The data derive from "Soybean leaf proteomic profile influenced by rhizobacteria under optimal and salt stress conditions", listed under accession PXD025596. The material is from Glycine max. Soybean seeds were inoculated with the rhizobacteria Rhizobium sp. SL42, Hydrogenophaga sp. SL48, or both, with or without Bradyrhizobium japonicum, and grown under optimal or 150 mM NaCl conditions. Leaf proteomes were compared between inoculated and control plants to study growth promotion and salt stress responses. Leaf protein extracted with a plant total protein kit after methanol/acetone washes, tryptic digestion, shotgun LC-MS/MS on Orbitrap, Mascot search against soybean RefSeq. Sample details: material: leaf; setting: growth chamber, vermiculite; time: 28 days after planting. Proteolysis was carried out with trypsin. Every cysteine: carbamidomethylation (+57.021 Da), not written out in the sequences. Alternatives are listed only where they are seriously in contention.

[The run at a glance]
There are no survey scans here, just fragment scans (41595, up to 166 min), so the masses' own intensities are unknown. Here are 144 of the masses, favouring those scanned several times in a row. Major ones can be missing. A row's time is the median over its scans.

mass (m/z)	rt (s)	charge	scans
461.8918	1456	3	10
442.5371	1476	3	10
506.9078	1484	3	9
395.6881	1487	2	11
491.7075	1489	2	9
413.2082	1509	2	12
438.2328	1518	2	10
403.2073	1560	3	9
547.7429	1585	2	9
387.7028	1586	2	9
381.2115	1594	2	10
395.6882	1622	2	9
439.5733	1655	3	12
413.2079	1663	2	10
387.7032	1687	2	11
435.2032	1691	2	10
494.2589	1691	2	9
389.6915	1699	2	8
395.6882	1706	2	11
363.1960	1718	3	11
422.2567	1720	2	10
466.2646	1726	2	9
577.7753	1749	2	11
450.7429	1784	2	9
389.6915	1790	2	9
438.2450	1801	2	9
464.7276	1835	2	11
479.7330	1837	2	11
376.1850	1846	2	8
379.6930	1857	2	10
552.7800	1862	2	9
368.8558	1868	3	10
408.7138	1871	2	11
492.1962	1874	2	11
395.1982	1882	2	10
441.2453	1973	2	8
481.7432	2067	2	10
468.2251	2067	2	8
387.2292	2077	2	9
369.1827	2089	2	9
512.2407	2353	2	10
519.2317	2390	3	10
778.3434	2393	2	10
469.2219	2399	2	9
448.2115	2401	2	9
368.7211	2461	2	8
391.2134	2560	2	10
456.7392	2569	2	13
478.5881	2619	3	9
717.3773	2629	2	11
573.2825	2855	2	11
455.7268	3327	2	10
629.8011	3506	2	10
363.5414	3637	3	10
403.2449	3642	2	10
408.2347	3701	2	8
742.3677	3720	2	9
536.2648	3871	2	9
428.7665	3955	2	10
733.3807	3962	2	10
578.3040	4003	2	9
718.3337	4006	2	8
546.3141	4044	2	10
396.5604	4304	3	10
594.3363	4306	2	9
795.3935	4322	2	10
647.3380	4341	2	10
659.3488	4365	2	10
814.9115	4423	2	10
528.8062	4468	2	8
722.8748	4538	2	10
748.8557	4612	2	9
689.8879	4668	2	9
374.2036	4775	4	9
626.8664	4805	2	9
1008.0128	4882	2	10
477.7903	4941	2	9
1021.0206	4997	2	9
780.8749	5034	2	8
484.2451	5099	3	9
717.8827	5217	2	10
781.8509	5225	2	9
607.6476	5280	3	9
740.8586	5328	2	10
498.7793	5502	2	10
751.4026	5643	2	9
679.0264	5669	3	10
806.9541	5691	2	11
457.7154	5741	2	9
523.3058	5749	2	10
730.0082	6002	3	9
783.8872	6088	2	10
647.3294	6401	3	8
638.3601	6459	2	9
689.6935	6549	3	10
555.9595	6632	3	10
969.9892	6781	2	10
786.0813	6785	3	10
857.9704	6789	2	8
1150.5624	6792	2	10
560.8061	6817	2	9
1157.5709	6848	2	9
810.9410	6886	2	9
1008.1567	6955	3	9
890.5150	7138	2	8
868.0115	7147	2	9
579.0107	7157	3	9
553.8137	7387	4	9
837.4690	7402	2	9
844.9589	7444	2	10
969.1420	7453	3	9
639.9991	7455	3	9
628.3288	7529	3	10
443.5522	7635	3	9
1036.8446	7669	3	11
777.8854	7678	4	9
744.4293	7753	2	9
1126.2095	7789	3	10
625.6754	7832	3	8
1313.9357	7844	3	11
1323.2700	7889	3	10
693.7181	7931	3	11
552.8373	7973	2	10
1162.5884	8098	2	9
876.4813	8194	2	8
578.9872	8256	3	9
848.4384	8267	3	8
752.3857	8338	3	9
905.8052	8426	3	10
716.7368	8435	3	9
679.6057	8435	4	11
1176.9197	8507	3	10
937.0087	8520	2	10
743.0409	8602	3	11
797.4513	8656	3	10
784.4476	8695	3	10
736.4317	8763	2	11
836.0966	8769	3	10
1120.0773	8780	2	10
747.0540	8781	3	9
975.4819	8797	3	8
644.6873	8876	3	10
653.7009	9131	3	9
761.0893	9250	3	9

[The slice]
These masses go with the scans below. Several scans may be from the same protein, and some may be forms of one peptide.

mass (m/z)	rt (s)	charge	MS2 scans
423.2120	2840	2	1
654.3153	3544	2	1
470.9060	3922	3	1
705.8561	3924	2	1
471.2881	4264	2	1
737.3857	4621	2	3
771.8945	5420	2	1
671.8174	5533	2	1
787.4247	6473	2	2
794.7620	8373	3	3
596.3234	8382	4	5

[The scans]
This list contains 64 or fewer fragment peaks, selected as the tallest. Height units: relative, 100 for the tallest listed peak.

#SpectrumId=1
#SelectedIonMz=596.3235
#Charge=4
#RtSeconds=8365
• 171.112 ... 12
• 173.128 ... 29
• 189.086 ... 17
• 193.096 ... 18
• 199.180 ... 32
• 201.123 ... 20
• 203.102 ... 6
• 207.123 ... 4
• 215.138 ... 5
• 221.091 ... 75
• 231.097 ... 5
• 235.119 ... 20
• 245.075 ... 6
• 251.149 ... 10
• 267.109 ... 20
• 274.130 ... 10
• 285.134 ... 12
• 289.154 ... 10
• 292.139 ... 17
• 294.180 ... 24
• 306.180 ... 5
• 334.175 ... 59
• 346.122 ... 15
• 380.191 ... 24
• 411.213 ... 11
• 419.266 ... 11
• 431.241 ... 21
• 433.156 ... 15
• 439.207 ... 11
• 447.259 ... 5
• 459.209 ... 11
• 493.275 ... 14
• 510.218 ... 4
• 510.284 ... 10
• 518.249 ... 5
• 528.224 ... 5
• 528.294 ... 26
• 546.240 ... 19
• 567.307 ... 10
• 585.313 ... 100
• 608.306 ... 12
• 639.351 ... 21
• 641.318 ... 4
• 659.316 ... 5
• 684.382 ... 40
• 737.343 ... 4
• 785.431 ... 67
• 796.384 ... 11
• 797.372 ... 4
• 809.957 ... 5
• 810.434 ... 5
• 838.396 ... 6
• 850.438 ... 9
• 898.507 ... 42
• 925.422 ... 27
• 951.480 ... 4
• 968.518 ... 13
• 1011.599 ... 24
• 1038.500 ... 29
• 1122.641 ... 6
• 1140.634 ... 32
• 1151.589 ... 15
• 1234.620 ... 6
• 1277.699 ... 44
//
Fragment ions:
y2 +FK: 294.180
y3 +H: 431.241
y4 +P: 528.294
y5 +G: 585.313
y6 +V: 684.382
y7 +T: 785.431
y8 +I: 898.507
y9 +I: 1011.599
y10 +E: 1140.634
y11 +H: 1277.699
y11++: 639.351
y14++ +DLI: 809.957
y17++ +STE: 968.518
b2 +YG: 221.091
b3 +I: 334.175
b4 +I: 447.259
y4-H2O: 510.284
y10-H2O: 1122.641
a2: 193.096
a3: 306.180
a4: 419.266
internal-GI: 171.112
internal-IS-CO: 173.128
internal-ST: 189.086
internal-IS: 201.123
internal-TE-CO: 203.102
internal-PH-CO: 207.123
internal-IT: 215.138
internal-TE: 231.097
internal-PH: 235.119
internal-ED: 245.075
internal-IH: 251.149
internal-HE: 267.109
internal-HF: 285.134
internal-GPH: 292.139
internal-TED: 346.122
internal-IHE: 380.191
internal-STED: 433.156
internal-GPHF: 439.207
internal-TEDL: 459.209
internal-LIHE: 493.275
Ranking:
  YGIISTEDLIHEIITVGPHFK (0.99)
From: Ribosomal protein L30 ferredoxin-like fold domain-containing protein (LOC100305682, I1KGP0)

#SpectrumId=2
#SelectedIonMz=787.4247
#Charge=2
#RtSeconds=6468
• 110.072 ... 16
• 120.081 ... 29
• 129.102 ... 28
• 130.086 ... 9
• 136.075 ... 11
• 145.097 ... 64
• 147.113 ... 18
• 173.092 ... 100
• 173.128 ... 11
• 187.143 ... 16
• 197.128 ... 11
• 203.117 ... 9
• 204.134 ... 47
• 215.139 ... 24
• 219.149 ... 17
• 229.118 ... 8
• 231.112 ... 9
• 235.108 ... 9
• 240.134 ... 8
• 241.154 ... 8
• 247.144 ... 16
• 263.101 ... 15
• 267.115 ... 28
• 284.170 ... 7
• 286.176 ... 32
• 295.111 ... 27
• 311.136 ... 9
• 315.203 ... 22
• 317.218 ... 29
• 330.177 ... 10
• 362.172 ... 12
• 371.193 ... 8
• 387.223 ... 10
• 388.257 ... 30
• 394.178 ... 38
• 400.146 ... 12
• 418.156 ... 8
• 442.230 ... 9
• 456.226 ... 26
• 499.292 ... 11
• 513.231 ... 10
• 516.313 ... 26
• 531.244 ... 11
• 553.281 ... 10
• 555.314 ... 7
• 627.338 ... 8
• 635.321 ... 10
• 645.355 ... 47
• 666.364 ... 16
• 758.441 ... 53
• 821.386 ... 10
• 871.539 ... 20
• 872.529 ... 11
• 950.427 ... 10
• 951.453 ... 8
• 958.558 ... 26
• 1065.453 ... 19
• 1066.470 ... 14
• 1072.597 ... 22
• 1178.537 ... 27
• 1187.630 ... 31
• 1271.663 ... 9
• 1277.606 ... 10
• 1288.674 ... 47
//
Fragment ions:
y1 +K: 147.113
y2 +G: 204.134
y3 +L: 317.218
y4 +A: 388.257
y5 +Q: 516.313
y6 +E: 645.355
y7 +I: 758.441
y9 +SI: 958.558
y10 +N: 1072.597
y11 +D: 1187.630
y12 +T: 1288.674
b2 +TA: 173.092
b3 +L: 286.176
b4 +T: 387.223
y1-H2O: 129.102
y1-NH3: 130.086
y5-NH3: 499.292
a2: 145.097
internal-LT-CO: 187.143
internal-LT-H2O: 197.128
internal-LT: 215.139
internal-IEQ: 371.193
internal-TDNS: 418.156
internal-IEQA: 442.230
Ranking:
  TALTDNSIIEQALGK (0.99)
From: Ribosomal protein L30 ferredoxin-like fold domain-containing protein (LOC100305682, I1KGP0)

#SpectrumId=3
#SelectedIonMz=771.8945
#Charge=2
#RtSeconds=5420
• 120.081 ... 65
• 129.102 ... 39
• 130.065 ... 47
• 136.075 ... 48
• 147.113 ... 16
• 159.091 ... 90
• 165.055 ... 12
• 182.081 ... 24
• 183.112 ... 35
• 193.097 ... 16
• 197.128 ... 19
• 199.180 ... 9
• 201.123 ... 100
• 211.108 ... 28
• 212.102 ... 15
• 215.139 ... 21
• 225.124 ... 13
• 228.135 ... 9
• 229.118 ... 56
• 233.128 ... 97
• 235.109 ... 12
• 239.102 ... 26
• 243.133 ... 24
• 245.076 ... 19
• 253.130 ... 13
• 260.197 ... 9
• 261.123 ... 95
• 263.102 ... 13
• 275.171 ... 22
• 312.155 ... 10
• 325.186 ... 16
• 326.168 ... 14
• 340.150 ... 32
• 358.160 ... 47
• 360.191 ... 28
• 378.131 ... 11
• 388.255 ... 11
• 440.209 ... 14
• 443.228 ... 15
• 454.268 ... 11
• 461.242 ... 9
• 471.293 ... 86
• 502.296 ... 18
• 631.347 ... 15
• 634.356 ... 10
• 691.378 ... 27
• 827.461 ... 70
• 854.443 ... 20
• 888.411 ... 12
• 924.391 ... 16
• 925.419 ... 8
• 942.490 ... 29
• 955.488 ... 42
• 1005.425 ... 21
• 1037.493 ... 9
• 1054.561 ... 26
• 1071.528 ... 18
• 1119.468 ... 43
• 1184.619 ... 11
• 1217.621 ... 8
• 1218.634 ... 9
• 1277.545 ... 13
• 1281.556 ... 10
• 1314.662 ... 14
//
Fragment ions:
y1 +K: 147.113
y2 +L: 260.197
y4 +PN: 471.293
y5 +Y: 634.356
y6 +G: 691.378
y7 +Y: 854.443
y8 +T: 955.488
y9 +V: 1054.561
y10 +Y: 1217.621
y11 +P: 1314.662
b2 +VE: 229.118
b3 +P: 326.168
y1-H2O: 129.102
y4-NH3: 454.268
b2-H2O: 211.108
a2: 201.123
internal-PNL: 325.186
internal-PYV: 360.191
internal-PYVT: 461.242
Y immonium: 136.075
y10 isotope: 1218.634
Ranking:
  VEPYVTYGYPNLK (0.99)
From: Ribosomal protein L30 ferredoxin-like fold domain-containing protein (LOC100305682, I1KGP0)
Apparently also in the isolation window: EVELEDPVENIGAK (2+), giving y3 275.171, b3 358.160, y4 388.255, y5 502.296, y8 827.461, y9 942.490, y10 1071.528, y11 1184.619

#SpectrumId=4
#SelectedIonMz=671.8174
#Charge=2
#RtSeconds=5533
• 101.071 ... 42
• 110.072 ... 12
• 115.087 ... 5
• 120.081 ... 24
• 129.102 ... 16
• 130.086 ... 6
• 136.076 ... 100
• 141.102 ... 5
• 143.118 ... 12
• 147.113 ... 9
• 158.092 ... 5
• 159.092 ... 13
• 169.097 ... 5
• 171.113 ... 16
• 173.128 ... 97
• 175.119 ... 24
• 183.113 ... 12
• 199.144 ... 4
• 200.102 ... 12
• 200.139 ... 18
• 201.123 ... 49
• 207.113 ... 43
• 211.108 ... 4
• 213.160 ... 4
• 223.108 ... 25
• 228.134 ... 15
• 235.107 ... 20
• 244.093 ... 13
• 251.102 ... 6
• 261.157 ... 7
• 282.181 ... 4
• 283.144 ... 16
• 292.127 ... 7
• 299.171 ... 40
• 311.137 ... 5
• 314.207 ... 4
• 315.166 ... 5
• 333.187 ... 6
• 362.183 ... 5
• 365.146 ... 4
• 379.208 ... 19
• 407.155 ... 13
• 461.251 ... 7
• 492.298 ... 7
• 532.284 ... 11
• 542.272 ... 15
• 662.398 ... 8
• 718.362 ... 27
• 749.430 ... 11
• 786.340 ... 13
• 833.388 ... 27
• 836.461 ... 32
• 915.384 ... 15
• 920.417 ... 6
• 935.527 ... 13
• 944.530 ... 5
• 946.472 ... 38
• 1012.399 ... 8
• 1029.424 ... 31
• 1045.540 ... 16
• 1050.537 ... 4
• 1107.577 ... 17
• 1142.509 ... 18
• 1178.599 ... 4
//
Fragment ions:
y1 +R: 175.119
y3 +GF: 379.208
y4 +Y: 542.272
y6 +DE: 786.340
y7 +E: 915.384
y8 +N: 1029.424
y9 +L: 1142.509
b2 +SL: 201.123
b3 +L: 314.207
y1-NH3: 158.092
y3-NH3: 362.183
y8-NH3: 1012.399
b2-H2O: 183.113
a2: 173.128
internal-LN-CO: 200.139
internal-LN: 228.134
internal-NE: 244.093
F immonium: 120.081
Y immonium: 136.076
Ranking:
  SLLNEDEYGFR (0.99)
From: Low-density receptor-like protein (LOC100305891, I1JAN9)

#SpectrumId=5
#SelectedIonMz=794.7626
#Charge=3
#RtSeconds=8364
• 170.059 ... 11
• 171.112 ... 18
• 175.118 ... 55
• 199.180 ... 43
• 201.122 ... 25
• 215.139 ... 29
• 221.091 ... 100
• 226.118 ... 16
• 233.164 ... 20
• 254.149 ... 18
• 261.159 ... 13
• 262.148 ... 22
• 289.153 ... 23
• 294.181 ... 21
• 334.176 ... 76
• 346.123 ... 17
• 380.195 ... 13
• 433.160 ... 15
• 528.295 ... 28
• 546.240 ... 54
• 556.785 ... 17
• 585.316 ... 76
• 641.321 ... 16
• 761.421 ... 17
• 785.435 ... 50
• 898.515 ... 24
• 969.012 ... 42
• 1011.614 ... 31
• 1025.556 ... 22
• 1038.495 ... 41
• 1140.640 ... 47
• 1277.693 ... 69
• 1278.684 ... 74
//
Same neutral mass as scan 1, at another charge and at about the same time. The peaks in common include that scan's y2, y4, y5, y7, y8, y9, y10 and y11.
Fragment ions:
y2 +FK: 294.181
y4 +PH: 528.295
y5 +G: 585.316
y7 +TV: 785.435
y8 +I: 898.515
y9 +I: 1011.614
y10 +E: 1140.640
y11 +H: 1277.693
b2 +YG: 221.091
b3 +I: 334.176
internal-GI: 171.112
internal-IS: 201.122
internal-IT: 215.139
internal-VGP: 254.149
internal-TED: 346.123
internal-IHE: 380.195
internal-STED: 433.160
Ranking:
  YGIISTEDLIHEIITVGPHFK (0.99)
From: Ribosomal protein L30 ferredoxin-like fold domain-containing protein (LOC100305682, I1KGP0)

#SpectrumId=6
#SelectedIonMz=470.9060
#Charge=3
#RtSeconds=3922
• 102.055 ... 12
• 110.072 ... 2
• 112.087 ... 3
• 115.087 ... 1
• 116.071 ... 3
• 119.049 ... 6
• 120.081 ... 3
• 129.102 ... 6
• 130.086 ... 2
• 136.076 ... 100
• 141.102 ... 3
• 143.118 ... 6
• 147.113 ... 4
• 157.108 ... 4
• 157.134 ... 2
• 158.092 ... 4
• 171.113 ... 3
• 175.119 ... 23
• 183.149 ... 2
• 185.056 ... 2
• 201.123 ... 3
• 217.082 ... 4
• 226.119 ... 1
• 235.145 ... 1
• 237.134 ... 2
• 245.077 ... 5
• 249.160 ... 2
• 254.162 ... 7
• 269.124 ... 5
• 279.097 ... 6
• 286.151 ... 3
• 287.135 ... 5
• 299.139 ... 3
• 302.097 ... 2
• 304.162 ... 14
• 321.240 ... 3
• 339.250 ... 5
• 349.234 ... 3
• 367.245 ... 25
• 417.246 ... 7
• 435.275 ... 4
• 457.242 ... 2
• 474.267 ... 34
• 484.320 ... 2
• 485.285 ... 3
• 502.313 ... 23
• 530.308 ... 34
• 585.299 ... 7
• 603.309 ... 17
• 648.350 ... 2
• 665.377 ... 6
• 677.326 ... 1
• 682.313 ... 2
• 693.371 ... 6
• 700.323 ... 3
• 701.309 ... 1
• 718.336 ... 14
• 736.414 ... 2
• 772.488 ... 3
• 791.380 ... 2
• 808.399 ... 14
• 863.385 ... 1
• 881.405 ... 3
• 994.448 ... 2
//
Fragment ions:
y1 +R: 175.119
y2 +E: 304.162
y3 +L: 417.246
y4 +G: 474.267
y5 +E: 603.309
y6 +D: 718.336
y7 +Y: 881.405
b2 +RP: 254.162
b3 +I: 367.245
b4 +Y: 530.308
b5 +Y: 693.371
b6 +D: 808.399
y1-H2O: 157.108
y1-NH3: 158.092
y2-H2O: 286.151
y2-NH3: 287.135
y4-NH3: 457.242
y5-H2O: 585.299
y6-H2O: 700.323
y6-NH3: 701.309
y7-H2O: 863.385
b2-NH3: 237.134
b3-H2O: 349.234
b6-NH3: 791.380
a3: 339.250
a4: 502.313
a5: 665.377
internal-GL-CO: 143.118
internal-GL: 171.113
internal-DE-CO: 217.082
internal-DE: 245.077
internal-YD: 279.097
internal-DEG: 302.097
E immonium: 102.055
R-NH3 immonium: 112.087
Y immonium: 136.076
Ranking:
  RPIYYDEGLER (0.99)
From: Low-density receptor-like protein (LOC100305891, I1JAN9)

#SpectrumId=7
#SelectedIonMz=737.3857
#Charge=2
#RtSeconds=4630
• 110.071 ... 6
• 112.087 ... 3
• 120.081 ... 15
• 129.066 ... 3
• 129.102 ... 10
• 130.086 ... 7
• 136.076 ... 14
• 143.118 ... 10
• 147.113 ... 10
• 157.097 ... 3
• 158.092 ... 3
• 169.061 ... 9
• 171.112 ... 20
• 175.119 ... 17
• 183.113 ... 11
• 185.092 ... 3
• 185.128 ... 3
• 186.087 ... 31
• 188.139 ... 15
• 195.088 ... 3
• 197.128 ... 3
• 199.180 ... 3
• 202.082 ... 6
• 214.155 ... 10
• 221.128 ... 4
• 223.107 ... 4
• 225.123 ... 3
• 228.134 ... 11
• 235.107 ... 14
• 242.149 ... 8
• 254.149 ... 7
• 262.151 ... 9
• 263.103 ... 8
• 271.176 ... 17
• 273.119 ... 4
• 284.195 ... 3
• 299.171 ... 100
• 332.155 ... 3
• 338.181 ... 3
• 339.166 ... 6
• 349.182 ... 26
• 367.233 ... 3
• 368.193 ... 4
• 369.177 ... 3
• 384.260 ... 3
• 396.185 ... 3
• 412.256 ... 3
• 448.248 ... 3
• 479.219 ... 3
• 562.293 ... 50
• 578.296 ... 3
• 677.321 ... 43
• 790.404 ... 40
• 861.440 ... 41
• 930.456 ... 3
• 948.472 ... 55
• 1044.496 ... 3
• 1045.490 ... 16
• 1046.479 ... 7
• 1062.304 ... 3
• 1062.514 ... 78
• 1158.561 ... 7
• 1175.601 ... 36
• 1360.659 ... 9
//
Fragment ions:
y1 +R: 175.119
y2 +S: 262.151
y3 +S: 349.182
y4 +V: 448.248
y5 +N: 562.293
y6 +D: 677.321
y7 +I: 790.404
y8 +A: 861.440
y9 +S: 948.472
y10 +N: 1062.514
y11 +L: 1175.601
b2 +IG: 171.112
b3 +Q: 299.171
b4 +L: 412.256
y1-NH3: 158.092
y3-NH3: 332.155
y9-H2O: 930.456
y10-H2O: 1044.496
y10-NH3: 1045.490
y11-NH3: 1158.561
a2: 143.118
a3: 271.176
a4: 384.260
internal-AI: 185.128
internal-GQ: 186.087
internal-NS: 202.082
internal-QL-CO: 214.155
internal-LN: 228.134
internal-QL: 242.149
internal-NSA: 273.119
R-NH3 immonium: 112.087
Ranking:
  IGQLNSAIDNVSSR (0.99)
From: Low-density receptor-like protein (LOC100305891, I1JAN9)

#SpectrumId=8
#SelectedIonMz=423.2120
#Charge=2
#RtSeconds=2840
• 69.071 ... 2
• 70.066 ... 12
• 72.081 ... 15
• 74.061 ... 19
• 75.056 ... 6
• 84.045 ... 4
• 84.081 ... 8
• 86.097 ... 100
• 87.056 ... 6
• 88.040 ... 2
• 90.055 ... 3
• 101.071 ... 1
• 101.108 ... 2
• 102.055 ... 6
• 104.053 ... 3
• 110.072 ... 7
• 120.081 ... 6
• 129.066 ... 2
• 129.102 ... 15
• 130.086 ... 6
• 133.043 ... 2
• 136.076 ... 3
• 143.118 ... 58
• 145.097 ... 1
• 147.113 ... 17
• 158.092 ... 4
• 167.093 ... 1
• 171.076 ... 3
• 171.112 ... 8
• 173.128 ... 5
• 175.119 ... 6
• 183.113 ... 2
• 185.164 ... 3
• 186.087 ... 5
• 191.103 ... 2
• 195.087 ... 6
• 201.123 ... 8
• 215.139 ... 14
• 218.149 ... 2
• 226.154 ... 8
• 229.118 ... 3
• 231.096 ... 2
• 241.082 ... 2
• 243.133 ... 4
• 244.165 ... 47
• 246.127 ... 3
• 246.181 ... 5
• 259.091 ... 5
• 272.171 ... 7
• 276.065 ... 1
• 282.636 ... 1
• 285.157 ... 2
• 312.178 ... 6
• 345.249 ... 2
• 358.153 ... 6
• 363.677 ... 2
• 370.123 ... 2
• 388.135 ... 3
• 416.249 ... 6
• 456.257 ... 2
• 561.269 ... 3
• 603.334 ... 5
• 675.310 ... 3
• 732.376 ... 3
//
Fragment ions:
y1 +K: 147.113
y2 +P: 244.165
y5 +AMD: 561.269
y6 +N: 675.310
b2 +GI: 171.112
b3 +N: 285.157
y1-H2O: 129.102
y1-NH3: 130.086
y2-H2O: 226.154
a2: 143.118
internal-NA-CO: 158.092
internal-NA: 186.087
P immonium: 70.066
K-NH3 immonium: 84.081
L/I immonium: 86.097
N immonium: 87.056
D immonium: 88.040
K immonium: 101.108
M immonium: 104.053
Ranking:
  GINAMDPK (0.95)
From: Ribosomal protein L30 ferredoxin-like fold domain-containing protein (LOC100305682, I1KGP0)

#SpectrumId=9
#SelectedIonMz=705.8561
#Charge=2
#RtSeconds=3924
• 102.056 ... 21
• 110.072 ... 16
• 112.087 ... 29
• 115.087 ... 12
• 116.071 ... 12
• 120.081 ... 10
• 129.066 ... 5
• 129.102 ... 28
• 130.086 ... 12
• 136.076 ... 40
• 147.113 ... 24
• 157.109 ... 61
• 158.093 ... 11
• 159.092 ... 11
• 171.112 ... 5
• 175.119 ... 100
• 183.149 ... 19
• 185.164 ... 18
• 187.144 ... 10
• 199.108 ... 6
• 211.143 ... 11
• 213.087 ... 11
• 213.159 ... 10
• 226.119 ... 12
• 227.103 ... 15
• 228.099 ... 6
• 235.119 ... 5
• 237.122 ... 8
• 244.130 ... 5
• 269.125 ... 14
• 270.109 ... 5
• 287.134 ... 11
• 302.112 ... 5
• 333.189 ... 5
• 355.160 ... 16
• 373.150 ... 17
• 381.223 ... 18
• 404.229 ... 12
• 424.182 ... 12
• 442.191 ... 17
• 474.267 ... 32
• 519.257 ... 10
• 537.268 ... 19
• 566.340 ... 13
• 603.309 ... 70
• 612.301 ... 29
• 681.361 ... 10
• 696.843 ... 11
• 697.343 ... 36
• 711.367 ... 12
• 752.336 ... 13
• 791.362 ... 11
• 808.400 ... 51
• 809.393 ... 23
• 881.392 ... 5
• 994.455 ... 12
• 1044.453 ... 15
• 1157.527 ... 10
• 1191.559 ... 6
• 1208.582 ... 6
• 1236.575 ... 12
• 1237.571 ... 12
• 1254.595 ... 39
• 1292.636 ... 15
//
Same neutral mass as scan 6, in a different charge state and at about the same time. Shared peaks include that scan's b6, y1, y4, y5 and y7.
Fragment ions:
y1 +R: 175.119
y4 +GLE: 474.267
y5 +E: 603.309
y7 +YD: 881.392
y8 +Y: 1044.453
y9 +I: 1157.527
y10 +P: 1254.595
b6: 808.400
b8 +EG: 994.455
b10 +LE: 1236.575
y1-H2O: 157.109
y1-NH3: 158.093
y2-NH3: 287.134
y10-NH3: 1237.571
b6-NH3: 791.362
a10: 1208.582
p-H2O++: 696.843
p-NH3++: 697.343
internal-GL: 171.112
internal-PI-CO: 183.149
internal-PI: 211.143
internal-PIYY: 537.268
E immonium: 102.056
R-NH3 immonium: 112.087
Y immonium: 136.076
Ranking:
  RPIYYDEGLER (0.99)
From: Low-density receptor-like protein (LOC100305891, I1JAN9)

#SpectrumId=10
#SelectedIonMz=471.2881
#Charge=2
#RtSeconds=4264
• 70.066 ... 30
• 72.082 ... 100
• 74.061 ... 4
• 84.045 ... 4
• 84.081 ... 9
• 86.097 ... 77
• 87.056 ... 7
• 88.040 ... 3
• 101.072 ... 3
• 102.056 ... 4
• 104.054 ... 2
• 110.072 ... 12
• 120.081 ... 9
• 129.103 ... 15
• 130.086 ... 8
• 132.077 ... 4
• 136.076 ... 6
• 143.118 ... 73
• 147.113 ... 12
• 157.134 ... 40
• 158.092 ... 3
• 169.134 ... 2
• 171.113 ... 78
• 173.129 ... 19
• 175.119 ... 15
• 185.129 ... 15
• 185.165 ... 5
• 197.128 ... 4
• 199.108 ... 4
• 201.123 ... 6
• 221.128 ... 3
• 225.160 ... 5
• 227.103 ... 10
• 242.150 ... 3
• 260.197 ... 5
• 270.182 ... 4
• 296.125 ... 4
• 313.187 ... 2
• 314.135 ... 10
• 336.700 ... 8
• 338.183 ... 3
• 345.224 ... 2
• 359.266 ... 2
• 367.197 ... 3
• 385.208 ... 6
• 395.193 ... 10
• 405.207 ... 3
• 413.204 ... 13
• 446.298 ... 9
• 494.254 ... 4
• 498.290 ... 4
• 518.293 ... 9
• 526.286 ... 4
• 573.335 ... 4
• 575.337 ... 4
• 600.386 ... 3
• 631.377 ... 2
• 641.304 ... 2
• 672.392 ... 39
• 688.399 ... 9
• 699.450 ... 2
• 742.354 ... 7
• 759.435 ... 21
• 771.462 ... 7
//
Fragment ions:
y1 +K: 147.113
y2 +L: 260.197
y3 +V: 359.266
y4 +S: 446.298
y5 +E: 575.337
y6 +P: 672.392
y6++: 336.700
y7 +V: 771.462
b2 +AV: 171.113
b3 +V: 270.182
y1-H2O: 129.103
y1-NH3: 130.086
a2: 143.118
internal-VP-CO: 169.134
internal-VP: 197.128
internal-PE-CO: 199.108
internal-PE: 227.103
internal-PES-H2O: 296.125
internal-PES: 314.135
internal-VPES: 413.204
internal-PESVL: 526.286
P immonium: 70.066
V immonium: 72.082
E-H2O immonium: 84.045
K-NH3 immonium: 84.081
L/I immonium: 86.097
E immonium: 102.056
Ranking:
  AVVPESVLK (0.99)
From: a variant or close relative of Ribosomal protein L30 ferredoxin-like fold domain-containing protein (LOC100305682, I1KGP0)
Apparently also in the isolation window: AIAGIITER (2+), giving y1 175.119, b2 185.129, b4 313.187, y3 405.207, y4 518.293, y5 631.377, y6 688.399, y7 759.435

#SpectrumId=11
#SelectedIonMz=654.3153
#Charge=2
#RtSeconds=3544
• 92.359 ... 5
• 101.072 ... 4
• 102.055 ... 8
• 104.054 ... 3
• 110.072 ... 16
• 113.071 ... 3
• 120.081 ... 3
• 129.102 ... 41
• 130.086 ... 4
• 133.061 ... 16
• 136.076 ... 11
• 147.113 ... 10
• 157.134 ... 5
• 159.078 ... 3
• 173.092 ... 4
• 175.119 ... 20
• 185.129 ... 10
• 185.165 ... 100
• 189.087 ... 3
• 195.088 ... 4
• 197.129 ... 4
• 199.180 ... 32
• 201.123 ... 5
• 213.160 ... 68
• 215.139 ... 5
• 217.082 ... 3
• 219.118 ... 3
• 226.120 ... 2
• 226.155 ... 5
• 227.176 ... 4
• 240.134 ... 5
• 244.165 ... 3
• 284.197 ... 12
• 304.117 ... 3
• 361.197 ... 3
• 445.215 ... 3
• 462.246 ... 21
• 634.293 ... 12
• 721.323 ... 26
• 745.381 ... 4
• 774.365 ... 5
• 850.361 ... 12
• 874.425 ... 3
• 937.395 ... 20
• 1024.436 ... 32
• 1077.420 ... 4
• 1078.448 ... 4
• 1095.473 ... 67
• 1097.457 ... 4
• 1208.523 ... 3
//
Fragment ions:
y1 +R: 175.119
y2 +W: 361.197
y3 +T: 462.246
y5 +GD: 634.293
y6 +S: 721.323
y7 +E: 850.361
y8 +S: 937.395
y9 +S: 1024.436
y10 +A: 1095.473
b2 +VL: 213.160
b3 +A: 284.197
y3-NH3: 445.215
y10-NH3: 1078.448
a2: 185.165
internal-LA-CO: 157.134
internal-AS: 159.078
internal-LA: 185.129
internal-SE-CO: 189.087
internal-SE: 217.082
E immonium: 102.055
Ranking:
  VLASSESGDTWR (0.99)
From: NAD(+) diphosphatase (LOC100780473, I1KDB2)

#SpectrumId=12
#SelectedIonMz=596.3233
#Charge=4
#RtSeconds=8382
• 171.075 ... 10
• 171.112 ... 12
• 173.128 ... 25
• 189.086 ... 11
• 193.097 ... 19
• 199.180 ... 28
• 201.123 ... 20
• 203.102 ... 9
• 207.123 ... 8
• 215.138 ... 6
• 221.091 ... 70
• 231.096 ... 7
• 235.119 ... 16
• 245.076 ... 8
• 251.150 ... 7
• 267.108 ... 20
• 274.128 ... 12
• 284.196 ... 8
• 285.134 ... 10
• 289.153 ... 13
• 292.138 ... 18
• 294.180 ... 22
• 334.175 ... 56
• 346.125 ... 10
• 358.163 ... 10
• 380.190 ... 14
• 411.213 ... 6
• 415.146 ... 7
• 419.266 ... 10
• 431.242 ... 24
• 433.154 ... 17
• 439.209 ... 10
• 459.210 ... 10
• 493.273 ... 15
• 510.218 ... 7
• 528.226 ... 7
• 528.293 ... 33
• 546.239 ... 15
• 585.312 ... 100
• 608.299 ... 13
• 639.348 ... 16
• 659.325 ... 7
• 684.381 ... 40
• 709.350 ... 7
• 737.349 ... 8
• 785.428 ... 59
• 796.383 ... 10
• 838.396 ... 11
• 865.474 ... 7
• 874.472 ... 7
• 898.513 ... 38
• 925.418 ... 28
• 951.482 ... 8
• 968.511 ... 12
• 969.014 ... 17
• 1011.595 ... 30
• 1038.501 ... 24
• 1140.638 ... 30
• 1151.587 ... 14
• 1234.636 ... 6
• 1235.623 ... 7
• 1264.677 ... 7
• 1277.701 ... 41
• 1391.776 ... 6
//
The same precursor as scan 1 and at about the same time. Recurring here: that scan's y6, y7, y8, y9, y10, y11, y11++ and y17++.
Fragment ions:
y2 +FK: 294.180
y3 +H: 431.242
y4 +P: 528.293
y5 +G: 585.312
y6 +V: 684.381
y7 +T: 785.428
y8 +I: 898.513
y9 +I: 1011.595
y10 +E: 1140.638
y11 +H: 1277.701
y11++: 639.348
y15++: 874.472
y17++ +ST: 968.511
b2 +YG: 221.091
b3 +I: 334.175
a2: 193.097
internal-ST-H2O: 171.075
internal-GI: 171.112
internal-IS-CO: 173.128
internal-ST: 189.086
internal-IS: 201.123
internal-TE-CO: 203.102
internal-PH-CO: 207.123
internal-IT: 215.138
internal-TE: 231.096
internal-PH: 235.119
internal-ED: 245.076
internal-IH: 251.150
internal-HE: 267.108
internal-GII: 284.196
internal-HF: 285.134
internal-GPH: 292.138
internal-TED: 346.125
internal-EDL: 358.163
internal-IHE: 380.190
internal-STED: 433.154
internal-GPHF: 439.209
internal-TEDL: 459.210
internal-LIHE: 493.273
y17++ isotope: 969.014
Ranking:
  YGIISTEDLIHEIITVGPHFK (0.99)
From: Ribosomal protein L30 ferredoxin-like fold domain-containing protein (LOC100305682, I1KGP0)

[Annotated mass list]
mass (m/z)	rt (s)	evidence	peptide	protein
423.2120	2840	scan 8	GINAMDPK	Ribosomal protein L30 ferredoxin-like fold domain-containing protein (I1KGP0)
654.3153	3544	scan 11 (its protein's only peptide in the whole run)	VLASSESGDTWR	NAD(+) diphosphatase (I1KDB2) (rests on one peptide)
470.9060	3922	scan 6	RPIYYDEGLER	Low-density receptor-like protein (I1JAN9)
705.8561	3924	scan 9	RPIYYDEGLER	Low-density receptor-like protein (I1JAN9)
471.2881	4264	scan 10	AVVPESVLK	a variant or close relative of Ribosomal protein L30 ferredoxin-like fold domain-containing protein (I1KGP0)
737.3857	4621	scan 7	IGQLNSAIDNVSSR	Low-density receptor-like protein (I1JAN9)
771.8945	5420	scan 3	VEPYVTYGYPNLK	Ribosomal protein L30 ferredoxin-like fold domain-containing protein (I1KGP0)
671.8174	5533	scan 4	SLLNEDEYGFR	Low-density receptor-like protein (I1JAN9)
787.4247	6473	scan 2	TALTDNSIIEQALGK	Ribosomal protein L30 ferredoxin-like fold domain-containing protein (I1KGP0)
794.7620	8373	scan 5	YGIISTEDLIHEIITVGPHFK	Ribosomal protein L30 ferredoxin-like fold domain-containing protein (I1KGP0)
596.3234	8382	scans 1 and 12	YGIISTEDLIHEIITVGPHFK	Ribosomal protein L30 ferredoxin-like fold domain-containing protein (I1KGP0)

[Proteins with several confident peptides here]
- Scans 1, 2, 3, 5, 8, 10 and 12: 5 peptides of Ribosomal protein L30 ferredoxin-like fold domain-containing protein (LOC100305682, I1KGP0) or of its close relatives.
- Scans 4, 6, 7 and 9: 3 peptides of Low-density receptor-like protein (LOC100305891, I1JAN9). These scans cover residues 89-99, 103-113 and 122-135 of its 157 residues.